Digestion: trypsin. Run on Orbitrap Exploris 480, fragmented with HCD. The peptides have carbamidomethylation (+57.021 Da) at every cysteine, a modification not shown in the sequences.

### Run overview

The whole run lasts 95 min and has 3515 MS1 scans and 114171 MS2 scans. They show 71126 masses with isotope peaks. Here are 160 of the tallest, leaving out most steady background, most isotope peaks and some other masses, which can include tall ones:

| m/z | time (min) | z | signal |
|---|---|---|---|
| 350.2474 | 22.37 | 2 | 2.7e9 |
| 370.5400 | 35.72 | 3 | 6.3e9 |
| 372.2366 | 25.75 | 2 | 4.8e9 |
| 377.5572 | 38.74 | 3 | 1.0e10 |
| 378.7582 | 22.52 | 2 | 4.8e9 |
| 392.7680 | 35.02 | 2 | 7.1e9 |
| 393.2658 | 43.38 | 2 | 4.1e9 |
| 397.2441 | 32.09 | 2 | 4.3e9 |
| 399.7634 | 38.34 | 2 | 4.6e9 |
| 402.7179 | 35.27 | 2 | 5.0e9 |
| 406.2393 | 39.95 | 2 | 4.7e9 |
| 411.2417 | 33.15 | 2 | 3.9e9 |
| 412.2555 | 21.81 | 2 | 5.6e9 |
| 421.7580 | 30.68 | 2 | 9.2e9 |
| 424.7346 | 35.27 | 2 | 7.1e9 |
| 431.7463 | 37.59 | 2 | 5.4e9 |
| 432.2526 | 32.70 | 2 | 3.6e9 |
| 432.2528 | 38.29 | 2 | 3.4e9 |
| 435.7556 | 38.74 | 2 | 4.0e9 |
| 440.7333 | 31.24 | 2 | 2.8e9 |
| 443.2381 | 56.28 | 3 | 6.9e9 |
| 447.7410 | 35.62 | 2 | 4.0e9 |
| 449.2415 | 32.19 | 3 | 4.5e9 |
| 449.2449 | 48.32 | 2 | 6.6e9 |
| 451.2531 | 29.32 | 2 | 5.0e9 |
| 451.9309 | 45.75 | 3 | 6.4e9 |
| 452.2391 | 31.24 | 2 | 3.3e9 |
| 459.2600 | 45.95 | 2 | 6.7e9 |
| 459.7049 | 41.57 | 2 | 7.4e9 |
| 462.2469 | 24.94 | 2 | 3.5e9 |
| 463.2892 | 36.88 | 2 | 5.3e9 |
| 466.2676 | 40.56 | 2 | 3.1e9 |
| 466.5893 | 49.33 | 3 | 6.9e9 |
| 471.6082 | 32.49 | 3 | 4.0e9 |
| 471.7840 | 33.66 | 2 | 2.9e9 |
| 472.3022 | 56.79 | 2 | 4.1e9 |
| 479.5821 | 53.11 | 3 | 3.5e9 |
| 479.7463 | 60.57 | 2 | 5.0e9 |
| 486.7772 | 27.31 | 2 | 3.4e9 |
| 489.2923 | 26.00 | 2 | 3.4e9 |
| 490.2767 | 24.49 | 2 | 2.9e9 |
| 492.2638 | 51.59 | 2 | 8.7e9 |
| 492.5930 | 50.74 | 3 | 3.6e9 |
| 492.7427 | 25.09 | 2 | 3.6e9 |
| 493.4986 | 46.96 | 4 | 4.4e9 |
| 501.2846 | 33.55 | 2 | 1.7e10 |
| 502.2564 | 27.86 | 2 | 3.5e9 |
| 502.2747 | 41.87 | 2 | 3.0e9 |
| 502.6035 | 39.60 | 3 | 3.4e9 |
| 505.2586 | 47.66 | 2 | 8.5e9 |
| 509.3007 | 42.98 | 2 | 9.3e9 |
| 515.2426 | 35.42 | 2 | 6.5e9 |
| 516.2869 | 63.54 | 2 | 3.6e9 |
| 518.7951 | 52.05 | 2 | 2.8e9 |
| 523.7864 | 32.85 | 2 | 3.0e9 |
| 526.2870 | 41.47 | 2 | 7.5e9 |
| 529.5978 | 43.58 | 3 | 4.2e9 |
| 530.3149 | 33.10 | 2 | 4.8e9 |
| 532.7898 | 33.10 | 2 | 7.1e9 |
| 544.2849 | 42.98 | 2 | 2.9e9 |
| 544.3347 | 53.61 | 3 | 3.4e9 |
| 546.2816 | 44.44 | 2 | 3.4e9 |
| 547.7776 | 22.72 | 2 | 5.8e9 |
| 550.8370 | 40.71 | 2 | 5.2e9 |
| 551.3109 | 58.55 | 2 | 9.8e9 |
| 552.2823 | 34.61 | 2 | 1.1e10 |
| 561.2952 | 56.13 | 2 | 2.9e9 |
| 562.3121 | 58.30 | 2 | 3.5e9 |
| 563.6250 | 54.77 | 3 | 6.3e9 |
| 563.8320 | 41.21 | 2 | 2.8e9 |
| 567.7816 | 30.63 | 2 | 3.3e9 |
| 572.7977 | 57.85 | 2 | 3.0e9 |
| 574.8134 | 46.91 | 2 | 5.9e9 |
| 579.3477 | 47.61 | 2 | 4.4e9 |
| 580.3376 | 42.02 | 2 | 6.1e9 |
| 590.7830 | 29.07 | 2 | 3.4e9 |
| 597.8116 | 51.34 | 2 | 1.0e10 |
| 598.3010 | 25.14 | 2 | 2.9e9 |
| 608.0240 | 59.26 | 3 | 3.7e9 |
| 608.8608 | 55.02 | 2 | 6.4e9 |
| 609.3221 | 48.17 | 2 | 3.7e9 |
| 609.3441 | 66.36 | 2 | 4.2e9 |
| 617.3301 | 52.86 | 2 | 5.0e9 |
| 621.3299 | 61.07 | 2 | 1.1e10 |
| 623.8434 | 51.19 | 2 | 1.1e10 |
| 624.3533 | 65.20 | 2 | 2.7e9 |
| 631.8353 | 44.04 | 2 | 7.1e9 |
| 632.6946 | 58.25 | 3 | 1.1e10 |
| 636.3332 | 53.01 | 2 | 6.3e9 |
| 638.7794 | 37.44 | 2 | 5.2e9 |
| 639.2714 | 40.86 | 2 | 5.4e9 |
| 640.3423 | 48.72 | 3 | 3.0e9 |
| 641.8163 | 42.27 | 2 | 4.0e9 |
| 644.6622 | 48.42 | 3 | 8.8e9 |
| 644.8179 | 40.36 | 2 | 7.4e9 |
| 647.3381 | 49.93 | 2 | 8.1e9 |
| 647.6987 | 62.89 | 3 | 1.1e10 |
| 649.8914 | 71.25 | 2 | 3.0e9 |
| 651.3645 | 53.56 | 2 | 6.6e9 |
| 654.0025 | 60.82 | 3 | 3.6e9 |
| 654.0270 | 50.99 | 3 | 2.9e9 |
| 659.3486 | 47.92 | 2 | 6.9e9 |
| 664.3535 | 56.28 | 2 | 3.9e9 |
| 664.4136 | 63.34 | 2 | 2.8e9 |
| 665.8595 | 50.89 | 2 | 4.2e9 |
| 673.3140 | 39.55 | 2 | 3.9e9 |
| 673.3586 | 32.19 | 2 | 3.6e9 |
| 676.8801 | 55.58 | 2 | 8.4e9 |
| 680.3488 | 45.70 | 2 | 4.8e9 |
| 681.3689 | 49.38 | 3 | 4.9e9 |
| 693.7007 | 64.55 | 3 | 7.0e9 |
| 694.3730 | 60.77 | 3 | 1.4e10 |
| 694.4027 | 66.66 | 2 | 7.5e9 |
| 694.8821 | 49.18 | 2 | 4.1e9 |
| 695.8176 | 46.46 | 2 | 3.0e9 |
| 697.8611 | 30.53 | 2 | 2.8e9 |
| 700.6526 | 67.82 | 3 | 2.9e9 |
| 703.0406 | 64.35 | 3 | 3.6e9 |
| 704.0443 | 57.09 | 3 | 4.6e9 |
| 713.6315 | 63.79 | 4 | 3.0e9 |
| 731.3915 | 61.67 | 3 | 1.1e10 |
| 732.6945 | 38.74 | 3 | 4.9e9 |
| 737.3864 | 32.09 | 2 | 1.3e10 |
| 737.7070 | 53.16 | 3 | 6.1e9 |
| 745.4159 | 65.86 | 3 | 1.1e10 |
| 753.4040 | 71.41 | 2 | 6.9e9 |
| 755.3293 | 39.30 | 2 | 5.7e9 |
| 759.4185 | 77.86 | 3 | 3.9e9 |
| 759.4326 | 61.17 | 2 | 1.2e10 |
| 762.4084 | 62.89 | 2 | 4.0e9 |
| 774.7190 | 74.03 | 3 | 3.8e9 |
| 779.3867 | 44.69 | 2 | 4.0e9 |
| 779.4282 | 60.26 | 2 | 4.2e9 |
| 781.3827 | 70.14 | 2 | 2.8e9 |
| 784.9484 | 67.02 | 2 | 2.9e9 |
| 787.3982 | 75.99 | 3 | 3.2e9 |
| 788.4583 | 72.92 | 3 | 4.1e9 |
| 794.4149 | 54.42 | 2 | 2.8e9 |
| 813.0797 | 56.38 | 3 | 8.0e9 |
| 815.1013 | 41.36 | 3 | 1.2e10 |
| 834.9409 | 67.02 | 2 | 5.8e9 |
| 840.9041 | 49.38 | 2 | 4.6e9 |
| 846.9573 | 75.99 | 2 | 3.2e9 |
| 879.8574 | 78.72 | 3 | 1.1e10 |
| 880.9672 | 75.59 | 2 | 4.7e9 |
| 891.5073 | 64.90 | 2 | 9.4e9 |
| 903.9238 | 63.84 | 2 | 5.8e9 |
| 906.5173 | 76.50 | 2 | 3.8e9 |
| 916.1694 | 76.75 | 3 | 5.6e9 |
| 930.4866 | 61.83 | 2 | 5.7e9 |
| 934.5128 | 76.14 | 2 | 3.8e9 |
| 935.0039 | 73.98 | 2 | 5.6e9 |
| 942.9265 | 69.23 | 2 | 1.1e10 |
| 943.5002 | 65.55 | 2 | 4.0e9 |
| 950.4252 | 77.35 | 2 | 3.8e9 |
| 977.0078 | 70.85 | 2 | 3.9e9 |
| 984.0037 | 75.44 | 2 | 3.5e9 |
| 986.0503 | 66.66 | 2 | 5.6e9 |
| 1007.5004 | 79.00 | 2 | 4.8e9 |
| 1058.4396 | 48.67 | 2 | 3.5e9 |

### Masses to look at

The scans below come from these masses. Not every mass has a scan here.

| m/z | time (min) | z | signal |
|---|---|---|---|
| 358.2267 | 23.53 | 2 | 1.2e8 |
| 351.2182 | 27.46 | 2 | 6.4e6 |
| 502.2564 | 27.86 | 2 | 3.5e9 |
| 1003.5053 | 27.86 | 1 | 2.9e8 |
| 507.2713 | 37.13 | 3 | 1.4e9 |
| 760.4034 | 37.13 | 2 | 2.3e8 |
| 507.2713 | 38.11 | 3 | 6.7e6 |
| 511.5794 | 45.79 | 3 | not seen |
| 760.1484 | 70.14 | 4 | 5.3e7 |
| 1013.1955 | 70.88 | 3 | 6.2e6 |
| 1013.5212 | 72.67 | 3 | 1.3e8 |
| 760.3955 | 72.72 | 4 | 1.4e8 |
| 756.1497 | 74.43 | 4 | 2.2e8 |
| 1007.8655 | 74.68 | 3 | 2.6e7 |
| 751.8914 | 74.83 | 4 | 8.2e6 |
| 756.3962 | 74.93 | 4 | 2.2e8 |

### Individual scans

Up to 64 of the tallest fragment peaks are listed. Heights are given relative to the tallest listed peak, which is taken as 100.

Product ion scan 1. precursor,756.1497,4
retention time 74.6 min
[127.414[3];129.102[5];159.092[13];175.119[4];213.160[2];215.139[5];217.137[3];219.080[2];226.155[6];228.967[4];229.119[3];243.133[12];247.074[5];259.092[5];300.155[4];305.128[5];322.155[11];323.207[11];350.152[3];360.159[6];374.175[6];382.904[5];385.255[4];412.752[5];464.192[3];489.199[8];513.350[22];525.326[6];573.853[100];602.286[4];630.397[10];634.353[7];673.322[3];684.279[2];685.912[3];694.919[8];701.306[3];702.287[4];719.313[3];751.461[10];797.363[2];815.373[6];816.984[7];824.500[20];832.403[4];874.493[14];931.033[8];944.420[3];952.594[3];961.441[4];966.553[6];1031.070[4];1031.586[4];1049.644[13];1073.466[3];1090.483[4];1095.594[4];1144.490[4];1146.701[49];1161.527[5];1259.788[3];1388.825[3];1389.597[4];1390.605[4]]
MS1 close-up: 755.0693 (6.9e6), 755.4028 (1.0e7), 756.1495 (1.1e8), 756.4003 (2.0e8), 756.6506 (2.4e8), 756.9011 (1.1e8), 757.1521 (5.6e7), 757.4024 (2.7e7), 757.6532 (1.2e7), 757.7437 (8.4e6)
Best candidate: WYNGPTLEEALDMLEIPPKPVDKPLR
Estimated confidence: confident
Also possible: -
Fragment assignments: 159.092: immonium W | 175.119: y1 | 215.139: int. TL | 219.080: int. DM-CO | 226.155: int. PK | 229.119: int. LD | 243.133: int. LE | 247.074: int. DM | 259.092: int. EE | 300.155: int. ALD | 322.155: a2 | 323.207: int. PPK | 350.152: b2 | 360.159: int. LDM | 374.175: int. MLE | 382.904: y10+++ | 385.255: y3 | 412.752: y7++ | 464.192: b3 | 489.199: int. DMLE | 513.350: y4 | 525.326: y9++ | 573.853: y10++ | 630.397: y11++ | 634.353: int. PPKPVD | 685.912: y12-H2O++ | 694.919: y12++ | 701.306: b6-H2O | 702.287: b6-NH3 | 719.313: b6 | 751.461: y13++ | 815.373: b7-NH3 | 816.984: y14++ | 824.500: y7 | 832.403: b7 | 874.493: y15++ | 931.033: y16++ | 944.420: b8-NH3 | 952.594: y8 | 961.441: b8 | 966.553: y17++ | 1031.070: y18++ | 1049.644: y9 | 1073.466: b9-NH3 | 1090.483: b9 | 1095.594: y19++ | 1144.490: b10-NH3 | 1146.701: y10 | 1161.527: b10 | 1259.788: y11 | 1388.825: y12

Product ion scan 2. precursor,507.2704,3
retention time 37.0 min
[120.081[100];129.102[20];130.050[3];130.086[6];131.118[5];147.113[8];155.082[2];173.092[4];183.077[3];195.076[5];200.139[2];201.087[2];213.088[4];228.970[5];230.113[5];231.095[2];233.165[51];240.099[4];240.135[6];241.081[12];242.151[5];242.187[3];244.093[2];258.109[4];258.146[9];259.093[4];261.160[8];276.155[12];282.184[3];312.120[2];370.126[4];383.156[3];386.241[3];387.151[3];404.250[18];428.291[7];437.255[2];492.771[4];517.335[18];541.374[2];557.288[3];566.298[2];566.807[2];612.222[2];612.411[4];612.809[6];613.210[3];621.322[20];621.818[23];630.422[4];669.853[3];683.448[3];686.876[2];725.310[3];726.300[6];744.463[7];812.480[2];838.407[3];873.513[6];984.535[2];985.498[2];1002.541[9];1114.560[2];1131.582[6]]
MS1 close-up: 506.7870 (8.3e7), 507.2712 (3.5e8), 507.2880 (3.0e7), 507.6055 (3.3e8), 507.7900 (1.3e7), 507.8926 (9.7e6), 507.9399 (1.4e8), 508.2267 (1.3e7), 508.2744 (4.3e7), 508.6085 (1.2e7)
Best candidate: FLQEEENIIKEK
Estimated confidence: confident
Also possible: -
Fragment assignments: 120.081: immonium F | 129.102: y1-H2O | 130.086: y1-NH3 | 147.113: y1 | 230.113: int. QE-CO | 233.165: a2 | 240.099: int. QE-H2O | 241.081: int. EE-H2O | 242.151: int. LQ | 242.187: int. IK | 244.093: int. EN | 258.109: int. QE | 258.146: y2-H2O | 259.093: int. EE | 261.160: b2 | 276.155: y2 | 386.241: y3-H2O | 387.151: int. QEE | 404.250: y3 | 437.255: y7++ | 492.771: y8-H2O++ | 517.335: y4 | 557.288: y9-H2O++ | 566.298: y9++ | 612.411: y5-H2O | 621.322: y10-H2O++ | 621.818: y10-NH3++ | 630.422: y5 | 686.876: y11++ | 744.463: y6 | 873.513: y7 | 984.535: y8-H2O | 1002.541: y8 | 1114.560: y9-NH3 | 1131.582: y9

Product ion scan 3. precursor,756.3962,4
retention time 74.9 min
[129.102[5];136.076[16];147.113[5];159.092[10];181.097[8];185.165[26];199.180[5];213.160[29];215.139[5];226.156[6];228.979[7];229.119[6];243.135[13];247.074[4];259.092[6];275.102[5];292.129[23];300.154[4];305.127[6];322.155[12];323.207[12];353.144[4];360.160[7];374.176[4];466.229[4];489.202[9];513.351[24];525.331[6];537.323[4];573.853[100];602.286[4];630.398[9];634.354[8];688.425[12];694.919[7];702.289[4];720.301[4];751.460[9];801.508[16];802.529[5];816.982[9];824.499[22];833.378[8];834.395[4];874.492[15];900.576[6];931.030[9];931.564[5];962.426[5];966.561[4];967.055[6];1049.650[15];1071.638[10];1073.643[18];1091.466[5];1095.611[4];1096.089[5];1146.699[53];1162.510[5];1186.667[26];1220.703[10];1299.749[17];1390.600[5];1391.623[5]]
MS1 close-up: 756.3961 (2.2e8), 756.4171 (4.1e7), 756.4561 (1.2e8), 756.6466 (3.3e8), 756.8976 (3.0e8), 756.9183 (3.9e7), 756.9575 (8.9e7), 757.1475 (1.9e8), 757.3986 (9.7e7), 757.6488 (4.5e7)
Relative to scan 1, this peptide measures about 0.99 Da heavier. Recurring here: that scan's y11++, y12++, y13++, y14++, y15++, y16++, y17++ and y19++. Moved by the same mass: that scan's b6 to 720.301, b7 to 833.378, b8 to 962.426, b9 to 1091.466, b10 to 1162.510.
Best candidate: WYN[Deamidated]GPTLEEALDMLEIPPKPVDKPLR
Estimated confidence: fairly confident
Also possible: -
Fragment assignments: 136.076: immonium Y | 159.092: immonium W | 215.139: int. TL | 226.156: int. PK | 229.119: int. LD | 243.135: int. LE | 247.074: int. DM | 259.092: int. EE | 300.154: int. ALD | 322.155: a2 | 323.207: int. PPK | 360.160: int. LDM | 374.176: int. MLE | 489.202: int. DMLE | 513.351: y4 | 525.331: y9++ | 573.853: y10++ | 630.398: y11++ | 634.354: int. PPKPVD | 694.919: y12++ | 702.289: b6-H2O | 720.301: b6 | 751.460: y13++ | 816.982: y14++ | 824.499: y7 | 833.378: b7 | 874.492: y15++ | 931.030: y16++ | 962.426: b8 | 966.561: y17++ | 967.055: y17++ iso1 | 1049.650: y9 | 1091.466: b9 | 1095.611: y19++ | 1146.699: y10 | 1162.510: b10 | 1390.600: b12

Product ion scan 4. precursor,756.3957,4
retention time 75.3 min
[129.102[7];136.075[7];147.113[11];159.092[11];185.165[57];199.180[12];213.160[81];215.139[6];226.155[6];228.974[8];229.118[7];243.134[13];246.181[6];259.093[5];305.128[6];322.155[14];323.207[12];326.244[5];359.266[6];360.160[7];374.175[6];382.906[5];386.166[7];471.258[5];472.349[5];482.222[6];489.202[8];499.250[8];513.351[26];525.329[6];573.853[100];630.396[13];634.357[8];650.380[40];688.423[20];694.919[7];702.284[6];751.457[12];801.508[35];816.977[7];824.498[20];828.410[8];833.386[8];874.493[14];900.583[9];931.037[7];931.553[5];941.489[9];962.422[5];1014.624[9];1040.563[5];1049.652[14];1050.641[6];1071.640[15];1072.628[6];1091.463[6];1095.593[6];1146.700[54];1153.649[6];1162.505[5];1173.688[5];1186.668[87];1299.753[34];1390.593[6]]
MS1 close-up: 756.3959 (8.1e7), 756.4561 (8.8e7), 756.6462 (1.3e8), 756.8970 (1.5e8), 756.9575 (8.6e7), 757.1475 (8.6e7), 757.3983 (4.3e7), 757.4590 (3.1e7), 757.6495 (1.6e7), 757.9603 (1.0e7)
The same precursor as scan 3 and at about the same time. The peaks in common include that scan's y10++, y11++, y12++, y13++, y14++, y15++, y16++ and y19++.
Best candidate: WYN[Deamidated]GPTLEEALDMLEIPPKPVDKPLR
Estimated confidence: fairly confident
Also possible: -
Fragment assignments: 136.075: immonium Y | 159.092: immonium W | 322.155: a2 | 323.207: int. PPK | 360.160: int. LDM | 374.175: int. MLE | 382.906: y10+++ | 489.202: int. DMLE | 513.351: y4 | 525.329: y9++ | 573.853: y10++ | 630.396: y11++ | 634.357: int. PPKPVD | 694.919: y12++ | 702.284: b6-H2O | 751.457: y13++ | 816.977: y14++ | 824.498: y7 | 833.386: b7 | 874.493: y15++ | 931.037: y16++ | 962.422: b8 | 1049.652: y9 | 1091.463: b9 | 1095.593: y19++ | 1146.700: y10 | 1162.505: b10

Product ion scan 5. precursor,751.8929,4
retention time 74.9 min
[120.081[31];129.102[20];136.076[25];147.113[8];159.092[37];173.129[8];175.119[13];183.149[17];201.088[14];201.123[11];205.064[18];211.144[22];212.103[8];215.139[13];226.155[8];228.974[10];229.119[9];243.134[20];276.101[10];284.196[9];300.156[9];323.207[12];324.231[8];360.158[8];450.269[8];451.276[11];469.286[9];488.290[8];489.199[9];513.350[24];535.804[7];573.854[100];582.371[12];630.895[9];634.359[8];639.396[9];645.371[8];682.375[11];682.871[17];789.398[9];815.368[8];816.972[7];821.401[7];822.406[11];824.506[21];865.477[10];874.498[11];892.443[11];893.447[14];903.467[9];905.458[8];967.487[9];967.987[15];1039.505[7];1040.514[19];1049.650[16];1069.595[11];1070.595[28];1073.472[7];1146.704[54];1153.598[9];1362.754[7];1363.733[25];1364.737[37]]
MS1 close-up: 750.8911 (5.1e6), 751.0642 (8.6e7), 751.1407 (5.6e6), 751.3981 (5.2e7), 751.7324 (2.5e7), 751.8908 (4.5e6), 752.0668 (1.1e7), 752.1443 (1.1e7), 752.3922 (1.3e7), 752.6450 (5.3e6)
Best candidate: WYN[Ammonia-loss]GPTLEEALDMLEIPPKPVDKPLR
Estimated confidence: doubtful
Also possible: -
Fragment assignments: 136.076: immonium Y | 159.092: immonium W | 175.119: y1 | 300.156: int. ALD | 323.207: int. PPK | 360.158: int. LDM | 489.199: int. DMLE | 513.350: y4 | 573.854: y10++ | 634.359: int. PPKPVD | 815.368: b7 | 816.972: y14++ | 824.506: y7 | 865.477: y15-H2O++ | 874.498: y15++ | 1049.650: y9 | 1073.472: b9 | 1146.704: y10

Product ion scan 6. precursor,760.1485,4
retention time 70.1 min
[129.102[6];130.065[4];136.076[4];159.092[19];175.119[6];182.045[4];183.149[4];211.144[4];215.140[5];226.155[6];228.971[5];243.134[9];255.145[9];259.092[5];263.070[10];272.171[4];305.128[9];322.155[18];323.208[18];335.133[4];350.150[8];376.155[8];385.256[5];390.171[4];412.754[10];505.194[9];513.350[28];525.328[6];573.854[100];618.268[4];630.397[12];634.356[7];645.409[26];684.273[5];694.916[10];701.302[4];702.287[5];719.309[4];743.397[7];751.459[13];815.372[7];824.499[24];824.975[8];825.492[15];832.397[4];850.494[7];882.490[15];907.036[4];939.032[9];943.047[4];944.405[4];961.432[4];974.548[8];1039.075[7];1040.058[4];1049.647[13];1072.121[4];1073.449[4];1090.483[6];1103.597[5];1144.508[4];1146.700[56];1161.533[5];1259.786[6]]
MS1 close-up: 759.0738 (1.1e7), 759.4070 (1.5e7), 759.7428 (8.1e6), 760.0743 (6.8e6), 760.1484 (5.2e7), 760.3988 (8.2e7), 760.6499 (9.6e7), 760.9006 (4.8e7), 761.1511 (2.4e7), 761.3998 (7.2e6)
Against scan 1, the neutral mass is about 16.00 Da heavier. Recurring here: that scan's y9, y9++, y10, y10++, y11, y11++, y12++ and y13++. Moved by the same mass, divided by the ion's charge: scan 1's y14++ to 824.975, y15++ to 882.490, y16++ to 939.032, y17++ to 974.548, y18++ to 1039.075.
Best candidate: WYNGPTLEEALDM[Oxidation]LEIPPKPVDKPLR
Estimated confidence: confident
Also possible: -
Fragment assignments: 136.076: immonium Y | 159.092: immonium W | 175.119: y1 | 183.149: int. IP-CO | 211.144: int. IP | 215.140: int. TL | 226.155: int. PK | 243.134: int. LE | 259.092: int. EE | 263.070: int. DM[Oxidation] | 322.155: a2 | 323.208: int. PPK | 335.133: int. YNG | 350.150: b2 | 376.155: int. LDM[Oxidation] | 385.256: y3 | 390.171: int. M[Oxidation]LE | 412.754: y7++ | 505.194: int. DM[Oxidation]LE | 513.350: y4 | 525.328: y9++ | 573.854: y10++ | 618.268: b5 | 630.397: y11++ | 634.356: int. PPKPVD | 694.916: y12++ | 701.302: b6-H2O | 702.287: b6-NH3 | 719.309: b6 | 751.459: y13++ | 815.372: b7-NH3 | 824.499: y7 | 824.975: y14++ | 832.397: b7 | 850.494: y15-CH4SO++ | 882.490: y15++ | 907.036: y16-CH4SO++ | 939.032: y16++ | 974.548: y17++ | 1039.075: y18++ | 1049.647: y9 | 1073.449: b9-NH3 | 1090.483: b9 | 1103.597: y19++ | 1146.700: y10 | 1259.786: y11

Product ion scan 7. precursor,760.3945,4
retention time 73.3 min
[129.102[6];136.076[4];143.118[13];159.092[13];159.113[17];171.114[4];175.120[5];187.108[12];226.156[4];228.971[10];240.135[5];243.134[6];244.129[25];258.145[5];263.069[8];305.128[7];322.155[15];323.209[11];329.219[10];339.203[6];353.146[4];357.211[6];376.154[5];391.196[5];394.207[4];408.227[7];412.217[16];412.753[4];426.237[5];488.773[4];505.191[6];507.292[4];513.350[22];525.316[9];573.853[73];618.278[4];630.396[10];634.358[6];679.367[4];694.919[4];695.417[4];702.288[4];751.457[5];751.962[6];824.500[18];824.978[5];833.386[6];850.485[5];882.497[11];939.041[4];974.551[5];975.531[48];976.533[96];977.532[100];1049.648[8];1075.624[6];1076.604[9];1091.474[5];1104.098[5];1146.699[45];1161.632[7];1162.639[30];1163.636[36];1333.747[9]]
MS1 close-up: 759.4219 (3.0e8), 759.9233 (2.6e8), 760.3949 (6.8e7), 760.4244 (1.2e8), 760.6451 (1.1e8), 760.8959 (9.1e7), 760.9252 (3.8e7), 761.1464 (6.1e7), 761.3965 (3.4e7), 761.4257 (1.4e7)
Against scan 6, this peptide measures about 0.98 Da heavier. Shared peaks include scan 6's y10++, y11++, y12++, y13++, y14++, y15++, y16++ and y17++. Shifted by that mass: scan 6's b7 to 833.386, b9 to 1091.474.
Best candidate: WYN[Deamidated]GPTLEEALDM[Oxidation]LEIPPKPVDKPLR
Estimated confidence: fairly confident
Also possible: -
Fragment assignments: 136.076: immonium Y | 159.092: immonium W | 175.120: y1 | 322.155: a2 | 323.209: int. PPK | 376.154: int. LDM[Oxidation] | 412.753: y7++ | 513.350: y4 | 573.853: y10++ | 630.396: y11++ | 634.358: int. PPKPVD | 694.919: y12++ | 695.417: y12++ iso1 | 702.288: b6-H2O | 751.457: y13++ | 751.962: y13++ iso1 | 824.500: y7 | 824.978: y14++ | 833.386: b7 | 882.497: y15++ | 939.041: y16++ | 974.551: y17++ | 1049.648: y9 | 1091.474: b9 | 1146.699: y10

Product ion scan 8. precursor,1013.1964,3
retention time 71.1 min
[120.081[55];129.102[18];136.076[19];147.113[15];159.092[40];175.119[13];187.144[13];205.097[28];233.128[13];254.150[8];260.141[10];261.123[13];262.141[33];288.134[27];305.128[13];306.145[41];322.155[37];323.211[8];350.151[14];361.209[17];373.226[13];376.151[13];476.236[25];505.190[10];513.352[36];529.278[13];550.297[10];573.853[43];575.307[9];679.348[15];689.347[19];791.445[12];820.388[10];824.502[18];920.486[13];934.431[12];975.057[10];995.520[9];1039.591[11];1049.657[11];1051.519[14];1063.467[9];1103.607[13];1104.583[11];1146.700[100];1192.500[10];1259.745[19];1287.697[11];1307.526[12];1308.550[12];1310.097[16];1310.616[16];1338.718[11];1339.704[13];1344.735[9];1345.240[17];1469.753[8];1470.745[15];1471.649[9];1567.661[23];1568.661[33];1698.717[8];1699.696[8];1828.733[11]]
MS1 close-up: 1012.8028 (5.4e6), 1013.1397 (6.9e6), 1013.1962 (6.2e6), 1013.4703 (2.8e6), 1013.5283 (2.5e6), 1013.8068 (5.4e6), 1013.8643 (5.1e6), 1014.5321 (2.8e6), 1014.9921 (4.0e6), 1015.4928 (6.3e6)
The same neutral mass as scan 6, in a different charge state. Shared peaks include that scan's b2, y1, y4, y7, y9, y10, y10++ and y19++.
Best candidate: WYNGPTLEEALDM[Oxidation]LEIPPKPVDKPLR
Estimated confidence: fairly confident
Also possible: -
Fragment assignments: 136.076: immonium Y | 159.092: immonium W | 175.119: y1 | 322.155: a2 | 323.211: int. PPK | 350.151: b2 | 513.352: y4 | 573.853: y10++ | 824.502: y7 | 1049.657: y9 | 1103.607: y19++ | 1146.700: y10 | 1287.697: y23++ | 1344.735: y24++ | 1345.240: y24++ iso1

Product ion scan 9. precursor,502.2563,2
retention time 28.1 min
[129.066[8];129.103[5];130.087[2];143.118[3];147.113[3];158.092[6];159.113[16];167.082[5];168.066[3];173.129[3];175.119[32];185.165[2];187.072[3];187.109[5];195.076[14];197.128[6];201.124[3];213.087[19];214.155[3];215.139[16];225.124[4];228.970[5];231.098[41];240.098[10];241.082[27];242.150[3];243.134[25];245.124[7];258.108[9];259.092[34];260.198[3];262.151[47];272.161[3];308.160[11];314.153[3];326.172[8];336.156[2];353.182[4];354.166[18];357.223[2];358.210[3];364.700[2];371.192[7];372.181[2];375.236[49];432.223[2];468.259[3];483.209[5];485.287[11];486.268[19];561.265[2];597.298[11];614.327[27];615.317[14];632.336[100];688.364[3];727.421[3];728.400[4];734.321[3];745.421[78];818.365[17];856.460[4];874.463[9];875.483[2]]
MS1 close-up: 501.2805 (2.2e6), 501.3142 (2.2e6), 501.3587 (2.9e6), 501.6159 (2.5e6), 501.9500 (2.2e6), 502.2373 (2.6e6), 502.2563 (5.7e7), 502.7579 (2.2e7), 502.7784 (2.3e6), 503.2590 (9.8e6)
Best candidate: EELEQLSR
Estimated confidence: confident
Also possible: -
Fragment assignments: 158.092: y1-NH3 | 173.129: int. LS-CO | 175.119: y1 | 201.124: int. LS | 214.155: int. QL-CO | 215.139: int. EL-CO | 225.124: int. EL-H2O | 231.098: a2 | 240.098: int. EQ-H2O | 241.082: b2-H2O | 242.150: int. QL | 243.134: int. EL | 245.124: y2-NH3 | 258.108: int. EQ | 259.092: b2 | 262.151: y2 | 308.160: y5-NH3++ | 353.182: int. LEQ-H2O | 354.166: b3-H2O | 357.223: y3-H2O | 358.210: y3-NH3 | 364.700: y6-NH3++ | 371.192: int. LEQ | 372.181: b3 | 375.236: y3 | 483.209: b4-H2O | 485.287: y4-H2O | 486.268: y4-NH3 | 614.327: y5-H2O | 615.317: y5-NH3 | 632.336: y5 | 728.400: y6-NH3 | 745.421: y6 | 856.460: y7-H2O | 874.463: y7

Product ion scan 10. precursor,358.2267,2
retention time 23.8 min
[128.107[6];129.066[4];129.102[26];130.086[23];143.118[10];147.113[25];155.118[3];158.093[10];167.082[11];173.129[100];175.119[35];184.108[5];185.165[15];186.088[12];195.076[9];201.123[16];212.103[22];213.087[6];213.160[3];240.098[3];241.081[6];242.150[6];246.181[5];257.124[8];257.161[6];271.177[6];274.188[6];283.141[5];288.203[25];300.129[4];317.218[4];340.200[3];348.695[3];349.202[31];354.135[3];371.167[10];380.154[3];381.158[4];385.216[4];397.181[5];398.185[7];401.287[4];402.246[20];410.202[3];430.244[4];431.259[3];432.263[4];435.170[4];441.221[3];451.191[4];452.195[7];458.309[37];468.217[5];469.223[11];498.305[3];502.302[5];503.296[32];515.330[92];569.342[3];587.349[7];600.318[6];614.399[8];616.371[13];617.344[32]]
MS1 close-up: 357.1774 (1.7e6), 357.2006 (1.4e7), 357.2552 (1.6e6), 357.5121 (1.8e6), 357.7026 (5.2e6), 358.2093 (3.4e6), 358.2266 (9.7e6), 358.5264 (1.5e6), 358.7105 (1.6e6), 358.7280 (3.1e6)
Best candidate: VASAVIR
Estimated confidence: doubtful
Also possible: K[Methyl]QGIGAK (doubtful)
The evidence is split between these peptides.
Fragment assignments for the first candidate: 143.118: a2 | 158.093: y1-NH3 | 175.119: y1 | 271.177: y2-NH3 | 288.203: y2 | 458.309: y4 | 616.371: y6

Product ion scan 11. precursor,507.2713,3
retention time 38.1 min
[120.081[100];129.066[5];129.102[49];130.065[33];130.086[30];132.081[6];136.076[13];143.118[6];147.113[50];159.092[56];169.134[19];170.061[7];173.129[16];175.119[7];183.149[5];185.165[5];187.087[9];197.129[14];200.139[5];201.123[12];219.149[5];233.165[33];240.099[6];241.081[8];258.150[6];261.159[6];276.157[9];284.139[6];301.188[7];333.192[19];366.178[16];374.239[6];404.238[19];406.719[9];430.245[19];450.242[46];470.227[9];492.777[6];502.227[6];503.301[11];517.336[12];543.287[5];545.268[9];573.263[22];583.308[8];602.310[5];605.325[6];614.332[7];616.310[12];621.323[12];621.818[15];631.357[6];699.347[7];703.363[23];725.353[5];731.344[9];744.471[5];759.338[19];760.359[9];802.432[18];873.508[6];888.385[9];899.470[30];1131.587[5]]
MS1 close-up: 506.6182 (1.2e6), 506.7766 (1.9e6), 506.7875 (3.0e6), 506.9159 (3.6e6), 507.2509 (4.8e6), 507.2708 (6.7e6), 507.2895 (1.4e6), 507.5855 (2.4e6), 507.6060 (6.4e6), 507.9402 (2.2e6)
Same precursor as scan 2. Shared peaks include that scan's b2, y1, y2, y4, y6, y7 and y9.
Best candidate: FLQEEENIIKEK
Estimated confidence: confident
Also possible: -
Fragment assignments: 120.081: immonium F | 129.102: y1-H2O | 130.086: y1-NH3 | 147.113: y1 | 233.165: a2 | 258.150: y2-H2O | 261.159: b2 | 276.157: y2 | 492.777: y8-H2O++ | 517.336: y4 | 621.323: y10-H2O++ | 621.818: y10-NH3++ | 744.471: y6 | 873.508: y7 | 1131.587: y9

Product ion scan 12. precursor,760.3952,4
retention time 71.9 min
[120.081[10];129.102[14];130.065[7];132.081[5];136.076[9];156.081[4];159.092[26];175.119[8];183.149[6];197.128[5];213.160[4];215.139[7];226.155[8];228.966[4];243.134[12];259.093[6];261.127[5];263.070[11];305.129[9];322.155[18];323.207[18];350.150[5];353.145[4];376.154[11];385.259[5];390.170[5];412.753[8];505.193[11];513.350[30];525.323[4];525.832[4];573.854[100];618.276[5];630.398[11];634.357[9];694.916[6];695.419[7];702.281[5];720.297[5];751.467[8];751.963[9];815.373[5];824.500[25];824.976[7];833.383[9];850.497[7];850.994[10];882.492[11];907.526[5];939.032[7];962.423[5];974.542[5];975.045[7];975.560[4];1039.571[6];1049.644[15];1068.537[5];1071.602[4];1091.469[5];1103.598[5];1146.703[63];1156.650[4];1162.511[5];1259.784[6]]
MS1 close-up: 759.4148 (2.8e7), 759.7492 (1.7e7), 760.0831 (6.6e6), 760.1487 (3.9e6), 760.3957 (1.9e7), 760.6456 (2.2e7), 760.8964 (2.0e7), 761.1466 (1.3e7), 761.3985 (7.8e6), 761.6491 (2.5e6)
Same precursor as scan 7. The peaks in common include scan 7's y10++, y11++, y12++, y13++, y14++, y15++, y16++ and y17++.
Best candidate: WYN[Deamidated]GPTLEEALDM[Oxidation]LEIPPKPVDKPLR
Estimated confidence: fairly confident
Also possible: -
Fragment assignments: 136.076: immonium Y | 159.092: immonium W | 175.119: y1 | 197.128: int. PV | 215.139: int. TL | 226.155: int. PK | 243.134: int. LE | 259.093: int. EE | 261.127: int. M[Oxidation]L | 263.070: int. DM[Oxidation] | 322.155: a2 | 323.207: int. PPK | 350.150: b2 | 376.154: int. LDM[Oxidation] | 385.259: y3 | 390.170: int. M[Oxidation]LE | 412.753: y7++ | 505.193: int. DM[Oxidation]LE | 513.350: y4 | 525.323: y9++ | 573.854: y10++ | 630.398: y11++ | 634.357: int. PPKPVD | 694.916: y12++ | 695.419: y12++ iso1 | 702.281: b6-H2O | 720.297: b6 | 751.467: y13++ | 751.963: y13++ iso1 | 815.373: b7-H2O | 824.500: y7 | 824.976: y14++ | 833.383: b7 | 850.497: y15-CH4SO++ | 850.994: y15-CH4SO++ iso1 | 882.492: y15++ | 939.032: y16++ | 962.423: b8 | 974.542: y17++ | 975.045: y17++ iso1 | 1049.644: y9 | 1071.602: y19-CH4SO++ | 1091.469: b9 | 1103.598: y19++ | 1146.703: y10 | 1162.511: b10 | 1259.784: y11

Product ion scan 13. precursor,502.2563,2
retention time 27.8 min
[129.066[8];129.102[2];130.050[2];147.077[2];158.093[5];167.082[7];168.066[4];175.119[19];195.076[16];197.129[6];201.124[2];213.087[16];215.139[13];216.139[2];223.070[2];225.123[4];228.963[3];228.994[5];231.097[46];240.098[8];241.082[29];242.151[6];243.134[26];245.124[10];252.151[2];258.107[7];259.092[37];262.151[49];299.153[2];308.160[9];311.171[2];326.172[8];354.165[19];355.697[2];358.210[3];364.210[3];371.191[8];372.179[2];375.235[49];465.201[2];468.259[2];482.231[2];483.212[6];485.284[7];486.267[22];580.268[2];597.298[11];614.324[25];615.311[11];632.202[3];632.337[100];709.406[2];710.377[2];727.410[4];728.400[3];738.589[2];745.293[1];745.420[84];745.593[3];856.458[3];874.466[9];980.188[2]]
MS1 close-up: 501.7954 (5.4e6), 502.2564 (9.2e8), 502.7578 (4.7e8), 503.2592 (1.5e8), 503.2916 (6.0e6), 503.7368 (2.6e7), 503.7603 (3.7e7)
Same precursor as scan 9 and at about the same time. Recurring here: that scan's b2, b3, y1, y2, y3, y5, y6 and y7.
Best candidate: EELEQLSR
Estimated confidence: confident
Also possible: -
Fragment assignments: 158.093: y1-NH3 | 175.119: y1 | 201.124: int. LS | 215.139: int. EL-CO | 225.123: int. EL-H2O | 231.097: a2 | 240.098: int. EQ-H2O | 241.082: b2-H2O | 242.151: int. QL | 243.134: int. EL | 245.124: y2-NH3 | 252.151: y4++ | 258.107: int. EQ | 259.092: b2 | 262.151: y2 | 308.160: y5-NH3++ | 354.165: b3-H2O | 358.210: y3-NH3 | 364.210: y6-H2O++ | 371.191: int. LEQ | 372.179: b3 | 375.235: y3 | 483.212: b4-H2O | 485.284: y4-H2O | 486.267: y4-NH3 | 614.324: y5-H2O | 615.311: y5-NH3 | 632.337: y5 | 727.410: y6-H2O | 728.400: y6-NH3 | 745.420: y6 | 856.458: y7-H2O | 874.466: y7

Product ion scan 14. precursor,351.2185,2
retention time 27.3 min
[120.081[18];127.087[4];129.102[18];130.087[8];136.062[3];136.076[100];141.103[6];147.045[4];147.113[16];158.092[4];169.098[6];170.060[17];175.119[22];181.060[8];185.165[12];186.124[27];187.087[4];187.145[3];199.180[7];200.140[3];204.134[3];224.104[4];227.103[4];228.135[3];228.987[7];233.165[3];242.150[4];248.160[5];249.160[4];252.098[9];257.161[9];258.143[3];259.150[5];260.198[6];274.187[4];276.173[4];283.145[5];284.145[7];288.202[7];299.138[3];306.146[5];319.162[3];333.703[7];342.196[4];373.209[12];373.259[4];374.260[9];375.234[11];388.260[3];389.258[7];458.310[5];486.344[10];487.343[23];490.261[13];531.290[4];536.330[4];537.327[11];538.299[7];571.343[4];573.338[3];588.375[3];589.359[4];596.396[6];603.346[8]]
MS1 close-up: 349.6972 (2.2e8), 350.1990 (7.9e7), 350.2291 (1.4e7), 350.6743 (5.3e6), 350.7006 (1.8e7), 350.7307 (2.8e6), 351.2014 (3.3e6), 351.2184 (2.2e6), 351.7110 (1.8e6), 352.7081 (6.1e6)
Best candidate: KQGIGAK
Estimated confidence: fairly confident
Also possible: -
Fragment assignments: 129.102: y1-H2O | 130.087: y1-NH3 | 147.113: y1 | 200.140: y2-H2O | 257.161: b2 | 258.143: y3-NH3 | 388.260: y4 | 538.299: b6-NH3 | 573.338: y6

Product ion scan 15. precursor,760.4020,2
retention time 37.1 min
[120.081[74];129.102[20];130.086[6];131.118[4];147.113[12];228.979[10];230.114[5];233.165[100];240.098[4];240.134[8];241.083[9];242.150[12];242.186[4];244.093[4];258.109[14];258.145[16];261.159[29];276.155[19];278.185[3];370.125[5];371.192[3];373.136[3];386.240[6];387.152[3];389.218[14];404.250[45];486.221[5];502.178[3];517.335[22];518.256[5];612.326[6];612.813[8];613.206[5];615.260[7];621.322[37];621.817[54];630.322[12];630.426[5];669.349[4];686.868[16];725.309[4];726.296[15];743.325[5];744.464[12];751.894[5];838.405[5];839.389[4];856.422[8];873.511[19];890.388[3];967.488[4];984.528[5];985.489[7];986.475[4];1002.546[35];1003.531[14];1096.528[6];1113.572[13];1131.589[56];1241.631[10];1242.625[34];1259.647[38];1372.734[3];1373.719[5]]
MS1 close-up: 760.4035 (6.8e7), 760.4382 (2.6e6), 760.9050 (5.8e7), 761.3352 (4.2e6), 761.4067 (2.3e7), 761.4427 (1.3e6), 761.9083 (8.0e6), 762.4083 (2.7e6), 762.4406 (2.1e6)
Same neutral mass as scan 2, at another charge and at about the same time. Recurring here: scan 2's y2, y3, y4, y6, y7, y8, y9 and y11++.
Best candidate: FLQEEENIIKEK
Estimated confidence: confident
Also possible: -
Fragment assignments: 120.081: immonium F | 129.102: y1-H2O | 130.086: y1-NH3 | 147.113: y1 | 230.114: int. QE-CO | 233.165: a2 | 240.098: int. QE-H2O | 242.150: int. LQ | 242.186: int. IK | 244.093: int. EN | 258.109: int. QE | 258.145: y2-H2O | 261.159: b2 | 276.155: y2 | 371.192: int. LQE | 373.136: int. EEN | 386.240: y3-H2O | 387.152: int. QEE | 389.218: b3 | 404.250: y3 | 486.221: int. EENI | 502.178: int. EEEN | 517.335: y4 | 518.256: b4 | 621.322: y10-H2O++ | 621.817: y10-NH3++ | 630.322: y10++ | 686.868: y11++ | 744.464: y6 | 751.894: prec-NH3++ | 873.511: y7 | 890.388: b7 | 984.528: y8-H2O | 1002.546: y8 | 1113.572: y9-H2O | 1131.589: y9 | 1241.631: y10-H2O | 1242.625: y10-NH3 | 1259.647: y10 | 1372.734: y11

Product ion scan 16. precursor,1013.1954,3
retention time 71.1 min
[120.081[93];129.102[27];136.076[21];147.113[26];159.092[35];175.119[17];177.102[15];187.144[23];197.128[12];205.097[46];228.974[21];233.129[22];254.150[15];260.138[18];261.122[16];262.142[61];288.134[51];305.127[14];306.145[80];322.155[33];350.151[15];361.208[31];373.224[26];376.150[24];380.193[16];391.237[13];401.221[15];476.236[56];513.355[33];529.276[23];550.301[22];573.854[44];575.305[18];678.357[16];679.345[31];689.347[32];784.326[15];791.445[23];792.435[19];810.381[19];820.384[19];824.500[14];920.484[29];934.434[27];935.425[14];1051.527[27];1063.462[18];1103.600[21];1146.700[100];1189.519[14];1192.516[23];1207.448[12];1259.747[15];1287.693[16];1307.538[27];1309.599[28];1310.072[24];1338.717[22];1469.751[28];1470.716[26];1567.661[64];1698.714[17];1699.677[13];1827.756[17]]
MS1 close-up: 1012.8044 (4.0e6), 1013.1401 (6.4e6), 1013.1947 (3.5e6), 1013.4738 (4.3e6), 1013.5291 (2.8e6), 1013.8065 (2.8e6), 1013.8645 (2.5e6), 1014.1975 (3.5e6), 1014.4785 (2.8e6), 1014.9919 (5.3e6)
The same neutral mass as scan 6, in a different charge state. Shared peaks include scan 6's b2, y1, y4, y7, y10, y10++ and y19++.
Best candidate: WYNGPTLEEALDM[Oxidation]LEIPPKPVDKPLR
Estimated confidence: fairly confident
Also possible: -
Fragment assignments: 136.076: immonium Y | 159.092: immonium W | 175.119: y1 | 322.155: a2 | 350.151: b2 | 513.355: y4 | 573.854: y10++ | 824.500: y7 | 1103.600: y19++ | 1146.700: y10 | 1287.693: y23++

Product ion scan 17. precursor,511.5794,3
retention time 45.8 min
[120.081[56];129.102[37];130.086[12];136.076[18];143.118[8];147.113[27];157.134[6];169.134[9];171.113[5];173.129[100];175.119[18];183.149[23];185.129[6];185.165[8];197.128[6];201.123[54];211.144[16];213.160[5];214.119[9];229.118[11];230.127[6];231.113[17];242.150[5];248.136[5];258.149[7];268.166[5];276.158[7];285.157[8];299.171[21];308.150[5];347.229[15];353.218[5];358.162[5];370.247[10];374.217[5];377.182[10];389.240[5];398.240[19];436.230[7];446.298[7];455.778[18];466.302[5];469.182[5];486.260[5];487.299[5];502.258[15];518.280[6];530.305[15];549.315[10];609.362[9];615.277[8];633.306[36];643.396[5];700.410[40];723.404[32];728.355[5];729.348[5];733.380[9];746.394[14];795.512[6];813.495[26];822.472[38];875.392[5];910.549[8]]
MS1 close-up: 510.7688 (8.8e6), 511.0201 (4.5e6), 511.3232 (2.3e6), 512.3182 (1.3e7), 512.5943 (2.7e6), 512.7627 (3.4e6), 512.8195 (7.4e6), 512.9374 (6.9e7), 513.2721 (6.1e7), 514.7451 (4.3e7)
Best candidate: no peptide assigned

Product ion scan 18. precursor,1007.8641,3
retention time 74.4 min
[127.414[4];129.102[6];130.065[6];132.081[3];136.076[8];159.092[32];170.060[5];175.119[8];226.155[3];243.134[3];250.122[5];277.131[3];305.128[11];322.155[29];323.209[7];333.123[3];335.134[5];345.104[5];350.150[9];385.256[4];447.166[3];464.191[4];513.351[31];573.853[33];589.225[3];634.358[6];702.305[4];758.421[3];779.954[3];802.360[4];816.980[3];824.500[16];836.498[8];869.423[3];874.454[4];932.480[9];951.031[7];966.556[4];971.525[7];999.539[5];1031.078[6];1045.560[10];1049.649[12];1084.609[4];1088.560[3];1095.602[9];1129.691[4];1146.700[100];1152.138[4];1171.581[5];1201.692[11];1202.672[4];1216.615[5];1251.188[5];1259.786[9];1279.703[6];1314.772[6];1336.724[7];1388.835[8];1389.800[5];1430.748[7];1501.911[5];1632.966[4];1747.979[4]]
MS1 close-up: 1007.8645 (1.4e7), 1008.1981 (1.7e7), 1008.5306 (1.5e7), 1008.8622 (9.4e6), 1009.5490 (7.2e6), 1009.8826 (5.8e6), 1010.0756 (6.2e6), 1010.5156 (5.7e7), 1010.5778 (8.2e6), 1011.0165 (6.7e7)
The same neutral mass as scan 1, at another charge and at about the same time. Shared peaks include scan 1's y10, y10++, y11, y12, y14++, y17++, y18++ and y19++.
Best candidate: WYNGPTLEEALDMLEIPPKPVDKPLR
Estimated confidence: confident
Also possible: -
Fragment assignments: 136.076: immonium Y | 159.092: immonium W | 175.119: y1 | 226.155: int. PK | 243.134: int. LE | 322.155: a2 | 323.209: int. PPK | 335.134: int. YNG | 350.150: b2 | 385.256: y3 | 447.166: b3-NH3 | 464.191: b3 | 513.351: y4 | 573.853: y10++ | 634.358: int. PPKPVD | 816.980: y14++ | 824.500: y7 | 966.556: y17++ | 1031.078: y18++ | 1049.649: y9 | 1095.602: y19++ | 1146.700: y10 | 1152.138: y20++ | 1202.672: y21++ | 1251.188: y22++ | 1259.786: y11 | 1279.703: y23++ | 1336.724: y24++ | 1388.835: y12 | 1501.911: y13 | 1632.966: y14 | 1747.979: y15

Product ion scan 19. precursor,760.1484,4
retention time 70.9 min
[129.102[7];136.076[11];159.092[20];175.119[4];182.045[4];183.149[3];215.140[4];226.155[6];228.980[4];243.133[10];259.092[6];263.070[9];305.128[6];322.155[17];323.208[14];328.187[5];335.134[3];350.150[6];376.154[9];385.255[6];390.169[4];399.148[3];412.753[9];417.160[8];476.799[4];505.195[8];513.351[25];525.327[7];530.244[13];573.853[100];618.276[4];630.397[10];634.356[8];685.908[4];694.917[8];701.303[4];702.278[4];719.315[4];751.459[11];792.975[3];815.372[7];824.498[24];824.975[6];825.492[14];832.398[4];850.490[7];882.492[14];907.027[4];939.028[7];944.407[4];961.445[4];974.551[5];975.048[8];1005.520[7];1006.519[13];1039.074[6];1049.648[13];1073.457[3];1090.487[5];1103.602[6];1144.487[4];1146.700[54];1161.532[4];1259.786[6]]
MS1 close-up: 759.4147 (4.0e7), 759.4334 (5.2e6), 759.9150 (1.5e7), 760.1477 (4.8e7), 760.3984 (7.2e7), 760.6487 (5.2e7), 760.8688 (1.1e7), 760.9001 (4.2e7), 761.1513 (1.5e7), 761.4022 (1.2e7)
The same neutral mass as scan 16, in a different charge state and at about the same time. Shared peaks include that scan's b2, y1, y4, y7, y10, y10++ and y19++.
Best candidate: WYNGPTLEEALDM[Oxidation]LEIPPKPVDKPLR
Estimated confidence: confident
Also possible: -
Fragment assignments: 136.076: immonium Y | 159.092: immonium W | 175.119: y1 | 215.140: int. TL | 226.155: int. PK | 243.133: int. LE | 259.092: int. EE | 263.070: int. DM[Oxidation] | 322.155: a2 | 323.208: int. PPK | 335.134: int. YNG | 350.150: b2 | 376.154: int. LDM[Oxidation] | 385.255: y3 | 390.169: int. M[Oxidation]LE | 412.753: y7++ | 476.799: y8++ | 505.195: int. DM[Oxidation]LE | 513.351: y4 | 525.327: y9++ | 573.853: y10++ | 630.397: y11++ | 634.356: int. PPKPVD | 685.908: y12-H2O++ | 694.917: y12++ | 701.303: b6-H2O | 719.315: b6 | 751.459: y13++ | 792.975: y14-CH4SO++ | 815.372: b7-NH3 | 824.498: y7 | 824.975: y14++ | 832.398: b7 | 850.490: y15-CH4SO++ | 882.492: y15++ | 907.027: y16-CH4SO++ | 939.028: y16++ | 944.407: b8-NH3 | 961.445: b8 | 974.551: y17++ | 975.048: y17++ iso1 | 1039.074: y18++ | 1049.648: y9 | 1073.457: b9-NH3 | 1090.487: b9 | 1103.602: y19++ | 1144.487: b10-NH3 | 1146.700: y10 | 1161.532: b10 | 1259.786: y11

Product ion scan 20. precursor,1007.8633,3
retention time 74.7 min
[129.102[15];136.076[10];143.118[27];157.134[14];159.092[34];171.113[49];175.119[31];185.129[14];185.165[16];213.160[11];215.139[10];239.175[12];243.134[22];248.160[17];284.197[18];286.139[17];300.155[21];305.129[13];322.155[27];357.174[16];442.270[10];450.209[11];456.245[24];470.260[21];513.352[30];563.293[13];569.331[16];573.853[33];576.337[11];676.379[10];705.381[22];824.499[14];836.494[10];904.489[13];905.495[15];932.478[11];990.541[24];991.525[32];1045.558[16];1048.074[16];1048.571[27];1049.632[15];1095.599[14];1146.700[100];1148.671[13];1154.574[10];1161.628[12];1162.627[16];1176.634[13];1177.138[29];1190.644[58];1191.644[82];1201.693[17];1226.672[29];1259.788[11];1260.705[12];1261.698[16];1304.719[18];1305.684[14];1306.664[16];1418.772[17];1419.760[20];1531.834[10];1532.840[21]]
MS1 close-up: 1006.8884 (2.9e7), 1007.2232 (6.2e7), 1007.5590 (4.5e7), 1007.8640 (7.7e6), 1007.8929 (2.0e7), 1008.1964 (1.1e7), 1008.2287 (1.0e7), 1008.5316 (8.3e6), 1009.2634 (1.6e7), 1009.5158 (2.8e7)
Same neutral mass as scan 1, at another charge and at about the same time. Recurring here: that scan's y1, y4, y7, y10, y10++, y11 and y19++.
Best candidate: WYNGPTLEEALDMLEIPPKPVDKPLR
Estimated confidence: fairly confident
Also possible: -
Fragment assignments: 136.076: immonium Y | 159.092: immonium W | 175.119: y1 | 300.155: int. ALD | 322.155: a2 | 513.352: y4 | 573.853: y10++ | 824.499: y7 | 1095.599: y19++ | 1146.700: y10 | 1259.788: y11

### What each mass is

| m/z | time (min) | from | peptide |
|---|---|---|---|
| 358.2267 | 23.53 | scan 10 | VASAVIR (only a guess) |
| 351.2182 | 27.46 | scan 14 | KQGIGAK |
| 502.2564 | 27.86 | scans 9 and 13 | EELEQLSR |
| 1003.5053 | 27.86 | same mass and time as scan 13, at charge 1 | EELEQLSR |
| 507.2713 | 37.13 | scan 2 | FLQEEENIIKEK |
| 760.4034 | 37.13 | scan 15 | FLQEEENIIKEK |
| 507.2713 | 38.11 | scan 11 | FLQEEENIIKEK |
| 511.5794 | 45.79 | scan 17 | no label |
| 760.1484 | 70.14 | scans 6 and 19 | WYNGPTLEEALDM[Oxidation]LEIPPKPVDKPLR |
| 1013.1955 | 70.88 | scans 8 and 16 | WYNGPTLEEALDM[Oxidation]LEIPPKPVDKPLR |
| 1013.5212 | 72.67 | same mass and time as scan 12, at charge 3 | WYN[Deamidated]GPTLEEALDM[Oxidation]LEIPPKPVDKPLR |
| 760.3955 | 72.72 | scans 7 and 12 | WYN[Deamidated]GPTLEEALDM[Oxidation]LEIPPKPVDKPLR |
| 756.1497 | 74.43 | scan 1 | WYNGPTLEEALDMLEIPPKPVDKPLR |
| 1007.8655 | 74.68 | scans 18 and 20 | WYNGPTLEEALDMLEIPPKPVDKPLR |
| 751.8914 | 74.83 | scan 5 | WYN[Ammonia-loss]GPTLEEALDMLEIPPKPVDKPLR (only a guess) |
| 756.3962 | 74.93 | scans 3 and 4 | WYN[Deamidated]GPTLEEALDMLEIPPKPVDKPLR |